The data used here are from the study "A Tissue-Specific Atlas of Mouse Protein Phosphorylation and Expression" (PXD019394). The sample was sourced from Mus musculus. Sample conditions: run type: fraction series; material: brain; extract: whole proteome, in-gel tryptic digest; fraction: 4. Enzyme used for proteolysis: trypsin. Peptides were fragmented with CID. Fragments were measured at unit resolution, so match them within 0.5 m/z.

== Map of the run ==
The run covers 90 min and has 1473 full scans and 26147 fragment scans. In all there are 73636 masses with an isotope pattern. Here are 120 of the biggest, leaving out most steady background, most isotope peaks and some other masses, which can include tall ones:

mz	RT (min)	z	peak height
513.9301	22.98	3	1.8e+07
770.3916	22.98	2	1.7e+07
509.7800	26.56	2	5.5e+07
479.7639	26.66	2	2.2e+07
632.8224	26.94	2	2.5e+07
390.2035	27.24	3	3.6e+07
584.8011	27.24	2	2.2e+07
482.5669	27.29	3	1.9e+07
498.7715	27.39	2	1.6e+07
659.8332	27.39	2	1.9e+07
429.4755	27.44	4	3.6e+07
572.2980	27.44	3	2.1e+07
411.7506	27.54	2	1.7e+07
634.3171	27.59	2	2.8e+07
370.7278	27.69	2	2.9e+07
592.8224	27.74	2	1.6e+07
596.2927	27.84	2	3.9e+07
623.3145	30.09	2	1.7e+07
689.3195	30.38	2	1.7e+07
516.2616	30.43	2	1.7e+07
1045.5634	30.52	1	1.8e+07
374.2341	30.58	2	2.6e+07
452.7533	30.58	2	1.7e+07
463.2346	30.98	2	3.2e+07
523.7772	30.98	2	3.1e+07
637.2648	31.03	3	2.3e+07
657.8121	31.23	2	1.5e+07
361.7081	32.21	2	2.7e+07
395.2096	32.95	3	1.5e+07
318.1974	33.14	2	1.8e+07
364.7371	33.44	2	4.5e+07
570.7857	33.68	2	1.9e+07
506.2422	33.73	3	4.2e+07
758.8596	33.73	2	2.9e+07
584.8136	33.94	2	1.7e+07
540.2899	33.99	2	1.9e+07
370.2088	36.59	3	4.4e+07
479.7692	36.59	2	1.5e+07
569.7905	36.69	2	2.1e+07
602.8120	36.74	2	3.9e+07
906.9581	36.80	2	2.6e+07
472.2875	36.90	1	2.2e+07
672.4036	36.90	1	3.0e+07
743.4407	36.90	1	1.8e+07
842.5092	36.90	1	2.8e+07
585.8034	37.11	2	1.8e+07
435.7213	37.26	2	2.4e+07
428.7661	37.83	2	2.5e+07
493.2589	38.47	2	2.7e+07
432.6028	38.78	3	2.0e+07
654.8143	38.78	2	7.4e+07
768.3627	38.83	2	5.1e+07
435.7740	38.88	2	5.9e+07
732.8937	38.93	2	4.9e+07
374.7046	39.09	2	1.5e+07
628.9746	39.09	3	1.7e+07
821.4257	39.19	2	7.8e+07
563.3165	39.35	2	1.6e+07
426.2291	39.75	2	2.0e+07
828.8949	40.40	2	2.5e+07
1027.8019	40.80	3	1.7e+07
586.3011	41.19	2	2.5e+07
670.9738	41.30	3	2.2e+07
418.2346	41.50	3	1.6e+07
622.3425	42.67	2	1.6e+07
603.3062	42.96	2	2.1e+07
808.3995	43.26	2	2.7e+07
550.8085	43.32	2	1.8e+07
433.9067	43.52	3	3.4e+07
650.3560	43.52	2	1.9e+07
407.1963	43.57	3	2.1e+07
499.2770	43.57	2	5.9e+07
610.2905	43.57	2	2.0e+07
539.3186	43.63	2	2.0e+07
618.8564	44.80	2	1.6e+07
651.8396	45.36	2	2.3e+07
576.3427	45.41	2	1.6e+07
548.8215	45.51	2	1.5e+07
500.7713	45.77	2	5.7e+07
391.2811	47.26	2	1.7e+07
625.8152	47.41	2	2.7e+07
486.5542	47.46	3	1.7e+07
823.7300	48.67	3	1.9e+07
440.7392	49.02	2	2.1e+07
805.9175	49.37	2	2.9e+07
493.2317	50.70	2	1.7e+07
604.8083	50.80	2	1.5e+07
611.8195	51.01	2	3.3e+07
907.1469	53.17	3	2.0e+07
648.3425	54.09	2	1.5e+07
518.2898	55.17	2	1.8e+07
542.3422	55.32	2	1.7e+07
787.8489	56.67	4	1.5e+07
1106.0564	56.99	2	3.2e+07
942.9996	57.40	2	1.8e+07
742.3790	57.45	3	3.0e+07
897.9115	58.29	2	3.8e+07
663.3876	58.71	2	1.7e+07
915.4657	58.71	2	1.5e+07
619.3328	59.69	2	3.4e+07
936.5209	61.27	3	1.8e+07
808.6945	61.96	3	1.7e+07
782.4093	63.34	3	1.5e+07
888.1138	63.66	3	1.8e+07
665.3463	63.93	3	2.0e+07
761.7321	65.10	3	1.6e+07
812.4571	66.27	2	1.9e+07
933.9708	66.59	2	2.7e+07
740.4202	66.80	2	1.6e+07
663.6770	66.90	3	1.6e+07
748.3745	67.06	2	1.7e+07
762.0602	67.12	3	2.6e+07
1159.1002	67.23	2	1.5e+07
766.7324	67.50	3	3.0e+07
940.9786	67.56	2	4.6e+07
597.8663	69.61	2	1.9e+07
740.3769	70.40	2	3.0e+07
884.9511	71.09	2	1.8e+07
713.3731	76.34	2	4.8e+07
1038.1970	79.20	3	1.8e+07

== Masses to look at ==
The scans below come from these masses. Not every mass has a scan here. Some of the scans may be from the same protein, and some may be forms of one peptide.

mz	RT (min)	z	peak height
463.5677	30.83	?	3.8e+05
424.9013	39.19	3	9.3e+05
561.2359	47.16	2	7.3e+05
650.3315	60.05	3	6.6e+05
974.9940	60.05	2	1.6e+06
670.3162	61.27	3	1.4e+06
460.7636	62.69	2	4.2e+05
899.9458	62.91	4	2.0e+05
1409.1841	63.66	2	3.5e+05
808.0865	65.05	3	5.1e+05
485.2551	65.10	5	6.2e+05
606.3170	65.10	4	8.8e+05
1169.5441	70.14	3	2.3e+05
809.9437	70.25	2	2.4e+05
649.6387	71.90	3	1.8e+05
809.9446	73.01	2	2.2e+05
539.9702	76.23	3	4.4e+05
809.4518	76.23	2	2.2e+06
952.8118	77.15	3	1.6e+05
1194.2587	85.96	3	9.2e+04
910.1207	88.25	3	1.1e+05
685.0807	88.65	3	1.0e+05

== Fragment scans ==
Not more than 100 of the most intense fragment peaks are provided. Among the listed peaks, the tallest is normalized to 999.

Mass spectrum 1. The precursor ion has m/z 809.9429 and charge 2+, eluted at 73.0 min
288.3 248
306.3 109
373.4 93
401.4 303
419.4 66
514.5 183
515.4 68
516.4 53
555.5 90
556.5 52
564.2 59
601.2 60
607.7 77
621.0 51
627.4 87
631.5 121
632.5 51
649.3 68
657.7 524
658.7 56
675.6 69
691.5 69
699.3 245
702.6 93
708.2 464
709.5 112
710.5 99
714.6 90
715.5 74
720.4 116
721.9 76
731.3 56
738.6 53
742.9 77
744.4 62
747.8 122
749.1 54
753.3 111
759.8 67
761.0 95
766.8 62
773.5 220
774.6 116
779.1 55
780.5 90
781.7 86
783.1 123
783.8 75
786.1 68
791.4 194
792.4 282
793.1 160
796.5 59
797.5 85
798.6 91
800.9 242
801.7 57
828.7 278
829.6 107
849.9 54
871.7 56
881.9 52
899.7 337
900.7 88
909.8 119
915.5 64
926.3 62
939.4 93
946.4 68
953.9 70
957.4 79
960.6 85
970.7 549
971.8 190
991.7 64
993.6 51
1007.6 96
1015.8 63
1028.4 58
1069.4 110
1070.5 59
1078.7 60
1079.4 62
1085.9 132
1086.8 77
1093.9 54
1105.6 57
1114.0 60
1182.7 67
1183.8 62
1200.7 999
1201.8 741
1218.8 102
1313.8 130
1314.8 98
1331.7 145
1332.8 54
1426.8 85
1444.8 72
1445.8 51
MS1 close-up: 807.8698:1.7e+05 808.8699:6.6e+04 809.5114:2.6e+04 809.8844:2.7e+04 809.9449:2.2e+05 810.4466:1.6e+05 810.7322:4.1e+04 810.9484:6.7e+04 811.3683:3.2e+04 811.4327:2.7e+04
Assigned peaks:
* 288.3 = y2
* 401.4 = y3
* 514.5 = y4
* 627.4 = y5
* 714.6 = y6
* 828.7 = y7
* 899.7 = y8
* 970.7 = y9
* 1085.9 = y10
* 1200.7 = y11
* 657.7 = y12^2
* 708.2 = y13^2
* 306.3 = b3
* 419.4 = b4
* 649.3 = b6
* 720.4 = b7
* 791.4 = b8
* 1105.6 = b11
* 1218.8 = b12
* 1331.7 = b13
* 1444.8 = b14
* 1182.7 = y11-H2O
* 631.5 = b6-H2O
* 773.5 = b8-H2O
* 1426.8 = b14-H2O
* 1313.8 = y12 or b13-H2O
* 800.9 = precursor-H2O^2
* 515.4 = y4 M+1
* 774.6 = b8-H2O M+1
* 829.6 = y7 M+1
* 900.7 = y8 M+1
* 971.8 = y9 M+1
* 1086.8 = y10 M+1
* 1201.8 = y11 M+1
* 1332.8 = b13 M+1
* 1445.8 = b14 M+1
Leading candidate: GFTLN(+0.98)DAANSLLIIR (confidence 0.95)
From: Leucine-rich PPR motif-containing protein, mitochondrial (Lrpprc, Q6PB66)

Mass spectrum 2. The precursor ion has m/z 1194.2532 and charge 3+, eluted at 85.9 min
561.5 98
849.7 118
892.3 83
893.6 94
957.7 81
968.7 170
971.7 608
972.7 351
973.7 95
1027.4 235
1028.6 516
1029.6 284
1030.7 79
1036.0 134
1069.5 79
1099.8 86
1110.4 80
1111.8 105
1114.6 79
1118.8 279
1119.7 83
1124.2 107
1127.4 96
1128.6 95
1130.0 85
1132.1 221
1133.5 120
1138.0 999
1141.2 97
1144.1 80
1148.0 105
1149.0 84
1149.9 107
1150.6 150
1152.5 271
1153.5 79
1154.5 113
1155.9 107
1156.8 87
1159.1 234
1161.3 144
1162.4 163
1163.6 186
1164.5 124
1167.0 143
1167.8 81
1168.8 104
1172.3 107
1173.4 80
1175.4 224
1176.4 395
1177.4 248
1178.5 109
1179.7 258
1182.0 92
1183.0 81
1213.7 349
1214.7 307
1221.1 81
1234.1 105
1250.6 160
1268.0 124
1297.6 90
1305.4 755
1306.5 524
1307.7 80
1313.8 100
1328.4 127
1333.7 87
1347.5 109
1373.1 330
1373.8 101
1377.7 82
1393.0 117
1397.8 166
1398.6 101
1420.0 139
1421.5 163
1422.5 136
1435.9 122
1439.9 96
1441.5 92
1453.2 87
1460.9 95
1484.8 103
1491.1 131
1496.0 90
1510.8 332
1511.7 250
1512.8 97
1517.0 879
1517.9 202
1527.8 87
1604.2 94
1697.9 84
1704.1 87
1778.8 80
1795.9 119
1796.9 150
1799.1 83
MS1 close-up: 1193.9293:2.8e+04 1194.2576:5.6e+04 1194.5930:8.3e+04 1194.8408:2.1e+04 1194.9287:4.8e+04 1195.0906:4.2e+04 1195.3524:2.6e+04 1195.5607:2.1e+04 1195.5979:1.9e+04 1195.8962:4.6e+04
Assigned peaks:
* 561.5 = y5
* 971.7 = y9
* 1028.6 = y10
* 1213.7 = y12
* 893.6 = y18^2
* 1036.0 = y20^2
* 1496.0 = y28^2
* 1397.8 = b13
* 1795.9 = b16
* 1305.4 = b25^2
* 1704.1 = b33^2
* 1250.6 = b12-H2O
* 1510.8 = b14 or b29^2
* 972.7 = y9 M+1
* 1029.6 = y10 M+1
* 1214.7 = y12 M+1
* 1796.9 = b16 M+1
Leading candidate: YSIGGLSPNSEYEIWVSAVN(+0.98)SIGQGPPSESVVTR (confidence 0.35); else YSIGGLSPN(+0.98)SEYEIWVSAVNSIGQGPPSESVVTR (confidence 0.20); else YSIGGLSPNSEYEIWVSAVNSIGQ(+0.98)GPPSESVVTR (confidence 0.10)
These differ only in where the modification sits.
From: Receptor-type tyrosine-protein phosphatase S (Ptprs, B0V2N1), if the peptide is right

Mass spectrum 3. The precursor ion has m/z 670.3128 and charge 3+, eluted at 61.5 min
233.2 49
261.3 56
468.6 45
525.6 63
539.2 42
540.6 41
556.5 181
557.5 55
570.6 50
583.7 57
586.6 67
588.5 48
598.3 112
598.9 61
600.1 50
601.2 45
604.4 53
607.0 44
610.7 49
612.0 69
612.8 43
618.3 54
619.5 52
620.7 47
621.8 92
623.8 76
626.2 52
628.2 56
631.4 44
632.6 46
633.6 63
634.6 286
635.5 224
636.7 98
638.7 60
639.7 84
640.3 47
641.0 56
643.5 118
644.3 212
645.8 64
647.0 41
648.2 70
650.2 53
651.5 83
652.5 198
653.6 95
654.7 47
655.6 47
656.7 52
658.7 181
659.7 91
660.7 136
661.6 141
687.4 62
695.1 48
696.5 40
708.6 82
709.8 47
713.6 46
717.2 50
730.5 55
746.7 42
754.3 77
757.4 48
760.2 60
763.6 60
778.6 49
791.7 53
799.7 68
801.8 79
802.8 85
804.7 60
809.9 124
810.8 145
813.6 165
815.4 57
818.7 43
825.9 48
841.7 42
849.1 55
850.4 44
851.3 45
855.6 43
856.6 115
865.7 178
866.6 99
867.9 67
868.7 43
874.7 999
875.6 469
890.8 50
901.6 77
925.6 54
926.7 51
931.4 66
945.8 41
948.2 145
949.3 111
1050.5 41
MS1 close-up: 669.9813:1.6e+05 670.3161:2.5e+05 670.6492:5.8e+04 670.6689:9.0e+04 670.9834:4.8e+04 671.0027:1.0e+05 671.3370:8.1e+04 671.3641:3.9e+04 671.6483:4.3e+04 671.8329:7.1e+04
Assigned peaks:
* 813.6 = y6
* 948.2 = y14^2
* 261.3 = b2
* 598.3 = b9^2
* 233.2 = a2
* 874.7 = y13^2 or b13^2
Leading candidate: LFEC(+57.02)DRDQMYYNLLK picked at isotope +1 (confidence 0.70); else LFEC(+57.02)DRDQ(+0.98)MYYNLLK (confidence 0.10); else LFEC(+57.02)DRDQMYYN(+0.98)LLK (confidence 0.05)
From: Leucine-rich PPR motif-containing protein, mitochondrial (Lrpprc, Q6PB66)

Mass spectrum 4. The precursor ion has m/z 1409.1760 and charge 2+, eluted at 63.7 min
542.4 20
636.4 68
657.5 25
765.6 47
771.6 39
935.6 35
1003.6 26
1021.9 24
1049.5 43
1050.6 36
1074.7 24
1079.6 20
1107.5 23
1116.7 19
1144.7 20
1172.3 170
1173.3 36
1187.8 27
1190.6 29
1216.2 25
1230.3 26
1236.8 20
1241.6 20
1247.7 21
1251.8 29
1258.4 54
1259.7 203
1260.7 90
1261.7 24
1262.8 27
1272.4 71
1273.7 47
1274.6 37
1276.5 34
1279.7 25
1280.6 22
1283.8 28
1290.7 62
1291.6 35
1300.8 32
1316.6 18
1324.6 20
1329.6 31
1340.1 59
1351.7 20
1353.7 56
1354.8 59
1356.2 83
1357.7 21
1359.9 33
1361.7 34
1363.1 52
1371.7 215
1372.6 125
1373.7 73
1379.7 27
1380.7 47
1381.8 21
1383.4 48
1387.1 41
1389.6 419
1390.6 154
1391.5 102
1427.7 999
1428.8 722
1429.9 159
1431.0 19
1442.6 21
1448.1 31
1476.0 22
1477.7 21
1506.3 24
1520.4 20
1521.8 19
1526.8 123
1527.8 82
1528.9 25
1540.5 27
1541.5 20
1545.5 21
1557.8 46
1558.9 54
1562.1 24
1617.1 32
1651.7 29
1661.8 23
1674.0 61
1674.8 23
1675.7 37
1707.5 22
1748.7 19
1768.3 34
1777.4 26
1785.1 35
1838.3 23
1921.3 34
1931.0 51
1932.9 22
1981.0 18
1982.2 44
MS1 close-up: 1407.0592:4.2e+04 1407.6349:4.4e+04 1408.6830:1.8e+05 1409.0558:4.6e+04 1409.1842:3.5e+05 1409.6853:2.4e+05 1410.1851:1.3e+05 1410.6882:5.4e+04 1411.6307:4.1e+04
Assigned peaks:
* 636.4 = y6
* 935.6 = y9
* 1049.5 = y10
* 1259.7 = y12
* 1427.7 = y14
* 1526.8 = y15
* 1674.0 = y16
* 1216.2 = y23^2
* 1291.6 = b12
* 1558.9 = b15
* 1241.6 = y12-H2O
* 1273.7 = b12-H2O
* 1050.6 = y10 M+1
* 1260.7 = y12 M+1
* 1428.8 = y14 M+1
* 1527.8 = y15 M+1
* 1674.8 = y16 M+1
Leading candidate: LSDASPAEDEQ(+0.98)FVPAPLNVAETSSSVR (confidence 0.45); else LSDASPAEDEQFVPAPLNVAETSSSVR picked at isotope +1 (confidence 0.30)
The extra dalton could be deamidation or an isotope peak.
From: Kinectin (Ktn1, Q61595), if the peptide is right

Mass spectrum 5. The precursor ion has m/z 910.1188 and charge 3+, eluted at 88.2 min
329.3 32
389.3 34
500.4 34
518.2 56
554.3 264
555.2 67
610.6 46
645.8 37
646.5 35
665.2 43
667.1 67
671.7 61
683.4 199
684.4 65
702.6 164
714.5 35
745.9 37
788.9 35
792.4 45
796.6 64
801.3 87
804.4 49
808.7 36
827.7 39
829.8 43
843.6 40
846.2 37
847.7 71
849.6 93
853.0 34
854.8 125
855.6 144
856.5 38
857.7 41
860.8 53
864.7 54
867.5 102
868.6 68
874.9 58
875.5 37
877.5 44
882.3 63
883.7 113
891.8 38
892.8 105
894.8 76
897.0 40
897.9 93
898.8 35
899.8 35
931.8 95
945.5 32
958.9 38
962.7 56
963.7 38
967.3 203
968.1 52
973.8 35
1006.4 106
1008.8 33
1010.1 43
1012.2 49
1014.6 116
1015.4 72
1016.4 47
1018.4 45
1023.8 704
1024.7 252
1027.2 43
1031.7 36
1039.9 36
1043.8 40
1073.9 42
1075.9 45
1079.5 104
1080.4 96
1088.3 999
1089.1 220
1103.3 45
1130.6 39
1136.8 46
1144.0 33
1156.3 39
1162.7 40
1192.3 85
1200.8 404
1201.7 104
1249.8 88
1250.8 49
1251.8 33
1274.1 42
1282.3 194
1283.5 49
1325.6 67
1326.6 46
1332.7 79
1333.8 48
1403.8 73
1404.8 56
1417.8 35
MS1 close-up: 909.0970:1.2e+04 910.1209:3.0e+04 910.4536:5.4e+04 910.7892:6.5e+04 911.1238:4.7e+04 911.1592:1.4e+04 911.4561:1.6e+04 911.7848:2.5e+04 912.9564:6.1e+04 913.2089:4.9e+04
Assigned peaks:
* 329.3 = y2
* 554.3 = y4
* 683.4 = y5
* 796.6 = y6
* 867.5 = y7
* 1325.6 = y11
* 1332.7 = b12
* 1403.8 = b13
* 702.6 = b13^2
* 931.8 = b17^2
* 967.3 = b18^2
* 1023.8 = b19^2
* 1088.3 = b20^2
* 1200.8 = b22^2
* 1282.3 = b23^2
* 849.6 = y7-H2O
* 1014.6 = b19-H2O^2
* 1079.5 = b20-H2O^2 or b20-NH3^2
* 555.2 = y4 M+1
* 684.4 = y5 M+1
* 868.6 = y7 M+1
* 1326.6 = y11 M+1
* 1333.8 = b12 M+1
* 1404.8 = b13 M+1
Leading candidate: LDAAIENIEHLLASENQAIEPQYF (confidence 0.99)
From: Leucine-rich PPR motif-containing protein, mitochondrial (Lrpprc, Q6PB66)

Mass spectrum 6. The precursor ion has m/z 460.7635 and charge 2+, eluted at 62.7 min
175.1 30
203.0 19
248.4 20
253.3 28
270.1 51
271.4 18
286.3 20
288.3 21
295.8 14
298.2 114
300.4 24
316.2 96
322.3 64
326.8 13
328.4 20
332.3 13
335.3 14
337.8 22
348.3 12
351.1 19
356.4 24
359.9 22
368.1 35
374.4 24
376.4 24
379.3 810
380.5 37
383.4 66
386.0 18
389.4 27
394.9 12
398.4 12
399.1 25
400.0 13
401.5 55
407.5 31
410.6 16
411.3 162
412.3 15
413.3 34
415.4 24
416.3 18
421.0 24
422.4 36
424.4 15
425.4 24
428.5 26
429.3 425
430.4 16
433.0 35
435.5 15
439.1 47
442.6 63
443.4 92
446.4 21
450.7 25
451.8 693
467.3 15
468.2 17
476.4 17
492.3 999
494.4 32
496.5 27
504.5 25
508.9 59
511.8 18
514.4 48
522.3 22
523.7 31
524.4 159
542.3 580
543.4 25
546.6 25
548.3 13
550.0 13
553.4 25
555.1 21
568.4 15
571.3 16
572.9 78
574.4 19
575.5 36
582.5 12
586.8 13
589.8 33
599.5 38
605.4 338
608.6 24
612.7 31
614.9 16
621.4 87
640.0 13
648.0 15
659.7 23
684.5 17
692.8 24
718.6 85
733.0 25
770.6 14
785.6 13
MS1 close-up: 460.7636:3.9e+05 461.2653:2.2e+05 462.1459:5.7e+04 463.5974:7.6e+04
Assigned peaks:
* 322.3 = y2
* 379.3 = y3
* 492.3 = y4
* 605.4 = y5
* 718.6 = y6
* 316.2 = b3
* 429.3 = b4
* 542.3 = b5
* 599.5 = b6
* 298.2 = b3-H2O
* 411.3 = b4-H2O
* 524.4 = b5-H2O
* 451.8 = precursor-H2O^2
* 380.5 = y3 M+1
* 430.4 = b4 M+1
* 543.4 = b5 M+1
Leading candidate: N(+0.98)SLILGFR (confidence 0.99)
From: Leucine-rich PPR motif-containing protein, mitochondrial (Lrpprc, Q6PB66)

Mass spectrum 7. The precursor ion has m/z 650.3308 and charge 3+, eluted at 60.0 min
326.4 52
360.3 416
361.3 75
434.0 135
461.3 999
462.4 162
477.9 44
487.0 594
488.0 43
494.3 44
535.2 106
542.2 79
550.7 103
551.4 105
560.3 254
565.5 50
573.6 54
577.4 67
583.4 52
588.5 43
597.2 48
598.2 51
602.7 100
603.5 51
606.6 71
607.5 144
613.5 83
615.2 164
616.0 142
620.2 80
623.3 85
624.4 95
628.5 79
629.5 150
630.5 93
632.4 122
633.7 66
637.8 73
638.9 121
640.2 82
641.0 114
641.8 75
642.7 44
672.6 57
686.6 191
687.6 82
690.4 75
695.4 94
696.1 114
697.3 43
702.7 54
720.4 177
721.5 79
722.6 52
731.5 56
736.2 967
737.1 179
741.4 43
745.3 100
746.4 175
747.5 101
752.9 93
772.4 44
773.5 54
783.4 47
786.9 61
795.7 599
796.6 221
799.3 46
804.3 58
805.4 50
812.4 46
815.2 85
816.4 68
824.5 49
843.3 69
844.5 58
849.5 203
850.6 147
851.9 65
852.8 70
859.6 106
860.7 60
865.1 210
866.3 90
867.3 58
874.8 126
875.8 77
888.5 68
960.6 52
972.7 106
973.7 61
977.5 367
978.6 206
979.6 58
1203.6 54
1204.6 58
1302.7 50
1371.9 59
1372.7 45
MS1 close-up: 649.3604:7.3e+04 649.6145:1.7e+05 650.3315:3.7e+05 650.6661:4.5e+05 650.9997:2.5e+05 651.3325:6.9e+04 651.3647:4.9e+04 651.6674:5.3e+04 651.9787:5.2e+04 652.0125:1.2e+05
Assigned peaks:
* 360.3 = y4
* 461.3 = y5
* 560.3 = y6
* 746.4 = y8
* 972.7 = y10
* 487.0 = y10^2
* 550.7 = y11^2
* 615.2 = y12^2
* 494.3 = b4
* 607.5 = b5
* 720.4 = b6
* 849.5 = b7
* 977.5 = b8
* 1203.6 = b10
* 602.7 = b10^2
* 1302.7 = b11
* 695.4 = b12^2
* 745.3 = b13^2
* 795.7 = b14^2
* 859.6 = b16^2
* 960.6 = b8-NH3
* 686.6 = b12-H2O^2
* 736.2 = b13-H2O^2
* 815.2 = b15-H2O^2
* 361.3 = y4 M+1
* 462.4 = y5 M+1
* 721.5 = b6 M+1
* 747.5 = y8 M+1
* 973.7 = y10 M+1
* 978.6 = b8 M+1
Leading candidate: FVSC(+57.02)LLEQPEVSVTGAGR (confidence 0.99)
From: Rab3 GTPase-activating protein catalytic subunit (Rab3gap1, Q80UJ7)

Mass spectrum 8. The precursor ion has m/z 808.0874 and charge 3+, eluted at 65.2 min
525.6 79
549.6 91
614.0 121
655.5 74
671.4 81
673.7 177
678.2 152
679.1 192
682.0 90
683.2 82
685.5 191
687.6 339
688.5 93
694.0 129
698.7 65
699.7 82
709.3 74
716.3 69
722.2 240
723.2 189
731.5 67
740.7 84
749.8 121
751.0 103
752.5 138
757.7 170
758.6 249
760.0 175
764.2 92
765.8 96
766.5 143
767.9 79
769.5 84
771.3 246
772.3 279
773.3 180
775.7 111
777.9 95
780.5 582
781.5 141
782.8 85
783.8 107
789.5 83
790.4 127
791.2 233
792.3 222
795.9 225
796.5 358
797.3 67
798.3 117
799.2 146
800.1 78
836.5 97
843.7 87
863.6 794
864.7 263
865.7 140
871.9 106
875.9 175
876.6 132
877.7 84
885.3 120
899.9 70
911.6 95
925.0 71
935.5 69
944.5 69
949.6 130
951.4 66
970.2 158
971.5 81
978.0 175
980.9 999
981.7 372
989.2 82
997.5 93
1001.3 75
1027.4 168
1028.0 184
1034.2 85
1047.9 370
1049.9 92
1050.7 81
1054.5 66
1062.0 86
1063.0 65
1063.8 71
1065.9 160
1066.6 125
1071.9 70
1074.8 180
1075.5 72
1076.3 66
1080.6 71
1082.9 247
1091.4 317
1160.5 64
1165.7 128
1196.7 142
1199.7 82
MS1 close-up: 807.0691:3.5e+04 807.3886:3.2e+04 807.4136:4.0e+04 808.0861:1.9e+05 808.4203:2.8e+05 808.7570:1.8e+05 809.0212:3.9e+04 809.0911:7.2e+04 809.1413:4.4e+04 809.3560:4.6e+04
Assigned peaks:
* 766.5 = y7
* 863.6 = y8
* 1196.7 = y10
* 980.9 = y16^2
* 1082.9 = y18^2
* 614.0 = b10^2
* 687.6 = b11^2
* 780.5 = b12^2
* 1074.8 = b18^2
* 864.7 = y8 M+1
Leading candidate: EEGFPIRPHYFWPLLAGHQK (confidence 0.99)
From: Leucine-rich PPR motif-containing protein, mitochondrial (Lrpprc, Q6PB66)

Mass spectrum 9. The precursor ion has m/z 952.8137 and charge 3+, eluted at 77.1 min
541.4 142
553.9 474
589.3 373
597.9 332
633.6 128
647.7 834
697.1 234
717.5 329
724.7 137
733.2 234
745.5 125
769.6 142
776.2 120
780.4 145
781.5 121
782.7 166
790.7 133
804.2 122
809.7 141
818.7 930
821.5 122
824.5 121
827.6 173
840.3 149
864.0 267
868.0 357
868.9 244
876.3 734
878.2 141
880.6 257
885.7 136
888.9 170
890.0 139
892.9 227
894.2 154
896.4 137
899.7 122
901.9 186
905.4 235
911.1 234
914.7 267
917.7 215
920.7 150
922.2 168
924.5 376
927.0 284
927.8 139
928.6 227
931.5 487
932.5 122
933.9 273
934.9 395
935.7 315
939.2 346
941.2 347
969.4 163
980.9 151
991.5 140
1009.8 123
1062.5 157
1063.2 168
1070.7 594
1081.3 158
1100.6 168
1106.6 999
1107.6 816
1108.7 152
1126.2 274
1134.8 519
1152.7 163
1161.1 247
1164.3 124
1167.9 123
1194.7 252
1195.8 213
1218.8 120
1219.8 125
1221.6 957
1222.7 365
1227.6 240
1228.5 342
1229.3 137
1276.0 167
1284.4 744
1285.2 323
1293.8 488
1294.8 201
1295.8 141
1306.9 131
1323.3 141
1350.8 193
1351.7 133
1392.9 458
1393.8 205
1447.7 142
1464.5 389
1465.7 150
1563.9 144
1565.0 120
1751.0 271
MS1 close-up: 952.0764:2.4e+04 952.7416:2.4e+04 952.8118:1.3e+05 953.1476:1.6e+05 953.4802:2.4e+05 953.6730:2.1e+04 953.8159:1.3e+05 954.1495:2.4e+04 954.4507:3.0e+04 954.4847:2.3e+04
Assigned peaks:
* 589.3 = y4
* 717.5 = y5
* 1106.6 = y8
* 553.9 = y8^2
* 1221.6 = y9
* 1350.8 = y10
* 1563.9 = y12
* 782.7 = y12^2
* 541.4 = b10^2
* 1194.7 = b11
* 597.9 = b11^2
* 1293.8 = b12
* 647.7 = b12^2
* 1392.9 = b13
* 697.1 = b13^2
* 818.7 = b15^2
* 1751.0 = b16
* 876.3 = b16^2
* 924.5 = b17^2
* 1070.7 = b19^2
* 1134.8 = b20^2
* 1227.6 = b21^2
* 1284.4 = b22^2
* 991.5 = y7-H2O
* 1447.7 = y11-NH3
* 809.7 = b15-H2O^2
* 1218.8 = b21-H2O^2
* 1107.6 = y8 M+1
* 1195.8 = b11 M+1
* 1222.7 = y9 M+1
* 1294.8 = b12 M+1
* 1351.7 = y10 M+1
* 1393.8 = b13 M+1
* 1565.0 = y12 M+1
Leading candidate: AVVIHGFVEELVVNEDPEYQWIDR (confidence 0.99)
From: C2 domain-containing protein 5 (C2cd5, Q7TPS5)

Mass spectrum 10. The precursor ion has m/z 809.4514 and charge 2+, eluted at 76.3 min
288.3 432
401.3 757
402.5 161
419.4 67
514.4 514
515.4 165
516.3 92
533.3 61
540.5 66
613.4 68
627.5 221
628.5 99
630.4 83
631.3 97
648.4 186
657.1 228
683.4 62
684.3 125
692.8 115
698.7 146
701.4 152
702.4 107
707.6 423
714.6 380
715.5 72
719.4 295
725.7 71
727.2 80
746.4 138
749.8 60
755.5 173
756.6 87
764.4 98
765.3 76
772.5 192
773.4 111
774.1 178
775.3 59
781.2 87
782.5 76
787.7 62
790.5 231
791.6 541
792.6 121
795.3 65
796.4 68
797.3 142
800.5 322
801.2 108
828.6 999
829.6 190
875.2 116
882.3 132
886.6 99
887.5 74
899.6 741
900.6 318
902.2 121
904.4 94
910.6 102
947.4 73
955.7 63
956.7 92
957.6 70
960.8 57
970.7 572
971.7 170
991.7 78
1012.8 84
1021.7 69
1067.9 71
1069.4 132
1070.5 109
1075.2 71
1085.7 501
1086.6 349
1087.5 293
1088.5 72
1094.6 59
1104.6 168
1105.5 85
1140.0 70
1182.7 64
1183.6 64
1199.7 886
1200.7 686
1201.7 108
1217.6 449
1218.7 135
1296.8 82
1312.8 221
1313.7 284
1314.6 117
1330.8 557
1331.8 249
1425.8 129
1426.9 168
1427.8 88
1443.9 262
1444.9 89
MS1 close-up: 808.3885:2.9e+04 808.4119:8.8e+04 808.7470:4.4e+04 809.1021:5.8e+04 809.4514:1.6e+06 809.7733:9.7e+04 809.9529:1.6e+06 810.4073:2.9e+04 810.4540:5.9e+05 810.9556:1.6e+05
Relative to scan 1, this peptide measures about 0.98 Da lighter. The peaks in common include that scan's y3, y4, y5, y6, y7, y8, y9 and y10.
Assigned peaks:
* 288.3 = y2
* 401.3 = y3
* 514.4 = y4
* 627.5 = y5
* 714.6 = y6
* 828.6 = y7
* 899.6 = y8
* 970.7 = y9
* 1085.7 = y10
* 1199.7 = y11
* 1312.8 = y12
* 657.1 = y12^2
* 707.6 = y13^2
* 781.2 = y14^2
* 419.4 = b4
* 533.3 = b5
* 648.4 = b6
* 719.4 = b7
* 790.5 = b8
* 904.4 = b9
* 991.7 = b10
* 1104.6 = b11
* 1217.6 = b12
* 1330.8 = b13
* 1443.9 = b14
* 1182.7 = y11-NH3
* 630.4 = b6-H2O
* 631.3 = b6-NH3
* 701.4 = b7-H2O
* 1313.7 = b13-NH3
* 1425.8 = b14-H2O
* 1426.9 = b14-NH3
* 800.5 = precursor-H2O^2
* 402.5 = y3 M+1
* 515.4 = y4 M+1
* 628.5 = y5 M+1
* 715.5 = y6 M+1
* 829.6 = y7 M+1
* 900.6 = y8 M+1
* 971.7 = y9 M+1
* 1086.6 = y10 M+1
* 1105.5 = b11 M+1
* 1200.7 = y11 M+1
* 1218.7 = b12 M+1
* 1314.6 = b13-NH3 M+1
* 1331.8 = b13 M+1
* 1427.8 = b14-NH3 M+1
* 1444.9 = b14 M+1
Leading candidate: GFTLNDAANSLLIIR (confidence 0.99)
From: Leucine-rich PPR motif-containing protein, mitochondrial (Lrpprc, Q6PB66)

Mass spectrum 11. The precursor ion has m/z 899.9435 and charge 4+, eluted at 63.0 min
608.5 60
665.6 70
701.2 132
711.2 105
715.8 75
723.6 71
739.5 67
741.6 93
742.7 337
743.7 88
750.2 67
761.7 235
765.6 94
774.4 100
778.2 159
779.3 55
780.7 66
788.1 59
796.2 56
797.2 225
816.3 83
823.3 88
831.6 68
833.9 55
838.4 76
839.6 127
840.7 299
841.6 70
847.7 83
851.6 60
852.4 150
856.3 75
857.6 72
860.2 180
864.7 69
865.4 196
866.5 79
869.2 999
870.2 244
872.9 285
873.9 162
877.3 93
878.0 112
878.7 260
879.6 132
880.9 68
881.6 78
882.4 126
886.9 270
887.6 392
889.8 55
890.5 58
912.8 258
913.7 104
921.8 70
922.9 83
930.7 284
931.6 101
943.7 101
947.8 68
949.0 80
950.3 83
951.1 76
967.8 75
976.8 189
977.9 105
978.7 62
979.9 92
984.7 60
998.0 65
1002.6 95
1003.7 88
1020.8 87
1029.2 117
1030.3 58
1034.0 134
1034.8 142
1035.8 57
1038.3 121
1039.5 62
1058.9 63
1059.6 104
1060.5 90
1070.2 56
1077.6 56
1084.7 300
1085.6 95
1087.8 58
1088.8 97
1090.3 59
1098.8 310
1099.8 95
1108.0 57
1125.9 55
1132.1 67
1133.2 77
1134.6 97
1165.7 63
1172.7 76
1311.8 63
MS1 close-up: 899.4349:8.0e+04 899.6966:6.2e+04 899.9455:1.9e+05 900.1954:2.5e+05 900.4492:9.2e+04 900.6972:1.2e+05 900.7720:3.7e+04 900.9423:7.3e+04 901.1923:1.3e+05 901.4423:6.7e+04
Assigned peaks:
* 869.2 = y16^2
* 1034.8 = y20^2
* 1134.6 = y22^2
* 765.6 = b13^2
* 886.9 = b16^2
* 930.7 = b17^2
* 1002.6 = b19^2
* 1038.3 = b20^2
* 1088.8 = b21^2 or b9
* 1098.8 = y30^3 or y21^2
Leading candidate: TTTWTRPIMQLAEDGASGSATNSN(+0.98)NHLVEPQIR (confidence 0.25); else TTTWTRPIMQLAEDGASGSATN(+0.98)SNNHLVEPQIR (confidence 0.20); else TTTWTRPIMQLAEDGASGSATNSNN(+0.98)HLVEPQIR (confidence 0.20); else TTTWTRPIMQLAEDGASGSATNSNNHLVEPQ(+0.98)IR (confidence 0.15)
These differ only in where the modification sits.
From: E3 ubiquitin-protein ligase NEDD4-like (Nedd4l, Q8CFI0)

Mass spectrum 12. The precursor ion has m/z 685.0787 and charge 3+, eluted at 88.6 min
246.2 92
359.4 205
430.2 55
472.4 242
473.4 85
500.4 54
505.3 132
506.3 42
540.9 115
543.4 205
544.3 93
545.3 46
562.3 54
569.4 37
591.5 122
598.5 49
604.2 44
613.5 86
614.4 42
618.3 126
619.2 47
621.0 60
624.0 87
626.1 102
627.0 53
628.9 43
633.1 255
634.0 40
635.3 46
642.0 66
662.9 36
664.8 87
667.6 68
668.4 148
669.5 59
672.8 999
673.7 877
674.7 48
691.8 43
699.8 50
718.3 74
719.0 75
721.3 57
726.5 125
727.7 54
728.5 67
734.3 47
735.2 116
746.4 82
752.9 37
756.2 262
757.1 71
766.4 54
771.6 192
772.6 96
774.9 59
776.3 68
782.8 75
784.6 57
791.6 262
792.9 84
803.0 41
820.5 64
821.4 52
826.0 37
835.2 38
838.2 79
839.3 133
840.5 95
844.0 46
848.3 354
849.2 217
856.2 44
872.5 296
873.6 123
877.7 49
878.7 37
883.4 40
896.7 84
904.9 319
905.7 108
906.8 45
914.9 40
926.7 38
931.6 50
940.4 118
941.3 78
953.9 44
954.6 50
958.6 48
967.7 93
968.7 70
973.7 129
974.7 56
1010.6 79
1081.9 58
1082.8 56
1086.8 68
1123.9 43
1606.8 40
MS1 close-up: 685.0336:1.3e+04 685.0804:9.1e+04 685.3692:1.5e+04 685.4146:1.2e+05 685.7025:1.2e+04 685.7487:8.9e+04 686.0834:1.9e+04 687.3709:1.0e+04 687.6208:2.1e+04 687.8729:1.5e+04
Assigned peaks:
* 246.2 = y2
* 359.4 = y3
* 472.4 = y4
* 543.4 = y5
* 672.8 = y6
* 771.6 = y7
* 872.5 = y8
* 973.7 = y9
* 1086.8 = y10
* 664.8 = y12^2
* 500.4 = b4
* 613.5 = b5
* 726.5 = b6
* 967.7 = b8
* 540.9 = b9^2
* 591.5 = b10^2
* 642.0 = b11^2
* 756.2 = b13^2
* 791.6 = b14^2
* 848.3 = b15^2
* 904.9 = b16^2
* 940.4 = b17^2
* 633.1 = b11-H2O^2
* 839.3 = b15-H2O^2 or b7
* 473.4 = y4 M+1
* 544.3 = y5 M+1
* 614.4 = b5 M+1
* 772.6 = y7 M+1
* 873.6 = y8 M+1
* 968.7 = b8 M+1
* 974.7 = y9 M+1
Leading candidate: KLEEIILQITTVEAIIAR (confidence 0.99)
From: Rab3 GTPase-activating protein catalytic subunit (Rab3gap1, Q80UJ7)

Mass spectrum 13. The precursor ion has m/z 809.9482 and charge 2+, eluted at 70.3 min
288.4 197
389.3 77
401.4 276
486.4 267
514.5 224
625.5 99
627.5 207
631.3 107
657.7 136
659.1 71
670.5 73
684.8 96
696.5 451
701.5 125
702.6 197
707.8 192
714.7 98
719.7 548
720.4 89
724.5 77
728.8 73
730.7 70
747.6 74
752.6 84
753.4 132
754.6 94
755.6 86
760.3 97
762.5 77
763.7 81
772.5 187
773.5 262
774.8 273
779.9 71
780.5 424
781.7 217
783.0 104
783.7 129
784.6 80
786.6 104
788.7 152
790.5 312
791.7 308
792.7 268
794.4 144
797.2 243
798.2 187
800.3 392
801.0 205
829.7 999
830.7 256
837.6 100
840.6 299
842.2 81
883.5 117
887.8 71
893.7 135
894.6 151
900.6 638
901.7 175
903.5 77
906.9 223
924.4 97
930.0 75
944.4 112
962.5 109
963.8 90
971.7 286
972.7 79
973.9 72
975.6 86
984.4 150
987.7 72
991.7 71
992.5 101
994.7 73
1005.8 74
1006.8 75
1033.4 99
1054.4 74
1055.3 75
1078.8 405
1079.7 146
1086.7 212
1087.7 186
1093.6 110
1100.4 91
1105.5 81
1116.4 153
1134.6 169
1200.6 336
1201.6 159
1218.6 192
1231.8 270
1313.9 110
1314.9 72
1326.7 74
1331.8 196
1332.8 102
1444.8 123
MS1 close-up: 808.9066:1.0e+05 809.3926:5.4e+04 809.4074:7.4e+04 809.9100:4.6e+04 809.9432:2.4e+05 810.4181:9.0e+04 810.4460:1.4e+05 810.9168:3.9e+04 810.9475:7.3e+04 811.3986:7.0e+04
Same precursor as scan 1, but 3 min earlier. A modification may sit on another residue here, which would move the fragments between the two sites. The peaks in common include scan 1's b14, y2, y3, y4, y5, y6, y11 and y12^2.
Assigned peaks:
* 288.4 = y2
* 401.4 = y3
* 514.5 = y4
* 627.5 = y5
* 714.7 = y6
* 829.7 = y7
* 900.6 = y8
* 971.7 = y9
* 486.4 = y9^2
* 1086.7 = y10
* 1200.6 = y11
* 1313.9 = y12
* 657.7 = y12^2
* 790.5 = b8
* 992.5 = b10
* 1218.6 = b12
* 1331.8 = b13
* 1444.8 = b14
* 631.3 = b6-NH3
* 772.5 = b8-H2O
* 975.6 = b10-NH3
* 762.5 = a8
* 830.7 = y7 M+1
* 901.7 = y8 M+1
* 972.7 = y9 M+1
* 1087.7 = y10 M+1
* 1201.6 = y11 M+1
* 1332.8 = b13 M+1
Leading candidate: GFTLNDAAN(+0.98)SLLIIR (confidence 0.98)
From: Leucine-rich PPR motif-containing protein, mitochondrial (Lrpprc, Q6PB66)

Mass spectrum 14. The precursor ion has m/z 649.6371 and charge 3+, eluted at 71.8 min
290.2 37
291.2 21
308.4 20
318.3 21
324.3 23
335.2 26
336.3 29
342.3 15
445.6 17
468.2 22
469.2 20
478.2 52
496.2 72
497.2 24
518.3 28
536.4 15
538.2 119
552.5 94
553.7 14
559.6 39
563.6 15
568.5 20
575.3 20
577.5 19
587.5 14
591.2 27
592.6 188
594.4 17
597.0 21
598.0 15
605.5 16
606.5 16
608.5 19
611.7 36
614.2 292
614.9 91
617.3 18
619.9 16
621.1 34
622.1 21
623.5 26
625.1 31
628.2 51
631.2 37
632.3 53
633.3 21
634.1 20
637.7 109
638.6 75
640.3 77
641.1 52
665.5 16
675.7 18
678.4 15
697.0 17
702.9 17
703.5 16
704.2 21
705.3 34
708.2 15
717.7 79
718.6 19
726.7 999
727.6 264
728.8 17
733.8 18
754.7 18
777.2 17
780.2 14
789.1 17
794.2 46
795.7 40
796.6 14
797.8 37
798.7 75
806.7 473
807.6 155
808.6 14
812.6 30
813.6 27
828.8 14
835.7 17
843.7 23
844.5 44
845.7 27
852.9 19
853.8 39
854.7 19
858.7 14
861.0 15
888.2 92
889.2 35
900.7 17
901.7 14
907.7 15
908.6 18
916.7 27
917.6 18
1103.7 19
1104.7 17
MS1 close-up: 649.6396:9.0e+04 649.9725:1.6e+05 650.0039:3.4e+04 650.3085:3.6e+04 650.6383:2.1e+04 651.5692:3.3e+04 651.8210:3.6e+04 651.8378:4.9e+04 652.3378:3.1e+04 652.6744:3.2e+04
Assigned peaks:
* 552.5 = y8^2
* 621.1 = y9^2
* 726.7 = y11^2
* 806.7 = y12^2
* 538.2 = y12^3
* 888.2 = y13^2
* 592.6 = y13^3
* 916.7 = y14^2
* 336.3 = b3
* 496.2 = b4
* 844.5 = b7
* 478.2 = b4-H2O
* 575.3 = b5-H2O
* 497.2 = b4 M+1
* 845.7 = b7 M+1
Leading candidate: N(+0.98)GYC(+57.02)PNHPVIQWFWK (confidence 0.60); else NGYC(+57.02)PN(+0.98)HPVIQWFWK (confidence 0.30)
These differ only in where the modification sits.
From: E3 ubiquitin-protein ligase NEDD4-like (Nedd4l, Q8CFI0)

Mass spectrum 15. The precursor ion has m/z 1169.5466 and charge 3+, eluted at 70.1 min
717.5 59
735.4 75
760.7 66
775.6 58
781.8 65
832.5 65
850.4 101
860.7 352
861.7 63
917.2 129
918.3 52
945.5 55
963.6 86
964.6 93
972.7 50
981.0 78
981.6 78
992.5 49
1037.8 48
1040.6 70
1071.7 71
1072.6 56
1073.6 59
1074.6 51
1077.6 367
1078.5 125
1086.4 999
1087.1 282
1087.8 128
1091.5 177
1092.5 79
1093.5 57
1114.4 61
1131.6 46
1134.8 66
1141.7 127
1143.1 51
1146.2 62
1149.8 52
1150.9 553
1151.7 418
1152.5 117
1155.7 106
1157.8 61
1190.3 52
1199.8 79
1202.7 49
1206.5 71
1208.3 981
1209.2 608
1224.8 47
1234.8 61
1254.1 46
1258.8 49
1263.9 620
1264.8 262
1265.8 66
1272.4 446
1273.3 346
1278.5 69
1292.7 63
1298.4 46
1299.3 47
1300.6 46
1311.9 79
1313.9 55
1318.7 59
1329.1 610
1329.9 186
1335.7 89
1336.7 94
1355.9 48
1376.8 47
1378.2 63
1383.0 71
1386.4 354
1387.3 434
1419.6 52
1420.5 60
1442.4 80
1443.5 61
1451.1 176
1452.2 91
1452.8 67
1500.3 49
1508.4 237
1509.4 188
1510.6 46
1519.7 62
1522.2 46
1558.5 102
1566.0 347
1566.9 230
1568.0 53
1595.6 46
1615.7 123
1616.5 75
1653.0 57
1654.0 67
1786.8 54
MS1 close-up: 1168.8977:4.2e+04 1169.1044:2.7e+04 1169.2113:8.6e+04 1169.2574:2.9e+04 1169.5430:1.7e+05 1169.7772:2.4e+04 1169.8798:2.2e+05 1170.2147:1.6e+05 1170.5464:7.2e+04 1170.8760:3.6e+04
Assigned peaks:
* 1040.6 = y10
* 1155.7 = y11
* 860.7 = y16^2
* 981.6 = y18^2
* 1086.4 = y20^2
* 1150.9 = y21^2
* 1208.3 = y22^2
* 1272.4 = y23^2
* 1329.1 = y24^2
* 1386.4 = y25^2
* 1451.1 = y26^2
* 1566.0 = y28^2
* 1615.7 = y29^2
* 735.4 = b6
* 850.4 = b7
* 963.6 = b8
* 1091.5 = b9
* 1206.5 = b10
* 1335.7 = b11
* 1786.8 = b15
* 1442.4 = y26-H2O^2
* 1077.6 = y29^3 or y20-H2O^2
* 1092.5 = b9 M+1
Leading candidate: FEVDDEDLQDEPLQITVLDHDTYSAN(+0.98)DAIGK (confidence 0.65); else FEVDDEDLQDEPLQ(+0.98)ITVLDHDTYSANDAIGK (confidence 0.10)
These differ only in where the modification sits.
From: C2 domain-containing protein 5 (C2cd5, Q7TPS5), if the peptide is right

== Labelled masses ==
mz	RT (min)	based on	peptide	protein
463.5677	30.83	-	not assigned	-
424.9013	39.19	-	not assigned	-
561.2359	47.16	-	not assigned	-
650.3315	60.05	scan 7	FVSC(+57.02)LLEQPEVSVTGAGR	Rab3gap1
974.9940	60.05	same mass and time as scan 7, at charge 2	FVSC(+57.02)LLEQPEVSVTGAGR	Rab3gap1
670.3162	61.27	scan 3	LFEC(+57.02)DRDQMYYNLLK picked at isotope +1 (modification uncertain)	Lrpprc
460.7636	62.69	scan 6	N(+0.98)SLILGFR	Lrpprc
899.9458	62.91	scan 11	TTTWTRPIMQLAEDGASGSATNSN(+0.98)NHLVEPQIR (site uncertain)	Nedd4l
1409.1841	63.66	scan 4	LSDASPAEDEQ(+0.98)FVPAPLNVAETSSSVR (only a guess)	Ktn1, if the peptide is right
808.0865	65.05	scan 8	EEGFPIRPHYFWPLLAGHQK	Lrpprc
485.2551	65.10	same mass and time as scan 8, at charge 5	EEGFPIRPHYFWPLLAGHQK	Lrpprc
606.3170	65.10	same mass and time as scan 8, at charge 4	EEGFPIRPHYFWPLLAGHQK	Lrpprc
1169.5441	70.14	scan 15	FEVDDEDLQDEPLQITVLDHDTYSAN(+0.98)DAIGK (uncertain)	C2cd5, if the peptide is right
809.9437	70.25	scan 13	GFTLNDAAN(+0.98)SLLIIR	Lrpprc
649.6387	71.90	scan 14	N(+0.98)GYC(+57.02)PNHPVIQWFWK (site uncertain)	Nedd4l
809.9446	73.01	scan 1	GFTLN(+0.98)DAANSLLIIR	Lrpprc
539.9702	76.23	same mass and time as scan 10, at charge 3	GFTLNDAANSLLIIR	Lrpprc
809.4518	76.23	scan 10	GFTLNDAANSLLIIR	Lrpprc
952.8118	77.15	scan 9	AVVIHGFVEELVVNEDPEYQWIDR	C2cd5
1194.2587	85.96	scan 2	YSIGGLSPNSEYEIWVSAVN(+0.98)SIGQGPPSESVVTR (only a guess)	Ptprs, if the peptide is right
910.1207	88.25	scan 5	LDAAIENIEHLLASENQAIEPQYF	Lrpprc
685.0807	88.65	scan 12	KLEEIILQITTVEAIIAR	Rab3gap1

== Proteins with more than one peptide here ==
- Scans 1, 3, 5, 6, 8, 10 and 13: 5 peptides of Leucine-rich PPR motif-containing protein, mitochondrial (Lrpprc, Q6PB66). These scans cover residues 431-450, 541-548, 948-962, 1098-1112 and 1191-1214 of its 1392 residues.
- Scans 7 and 12: 2 peptides of Rab3 GTPase-activating protein catalytic subunit (Rab3gap1, Q80UJ7). These scans cover residues 828-845 and 870-887 of its 981 residues.
- Scans 11 and 14: 2 peptides of E3 ubiquitin-protein ligase NEDD4-like (Nedd4l, Q8CFI0). These scans cover residues 439-471 and 900-914 of its 1004 residues.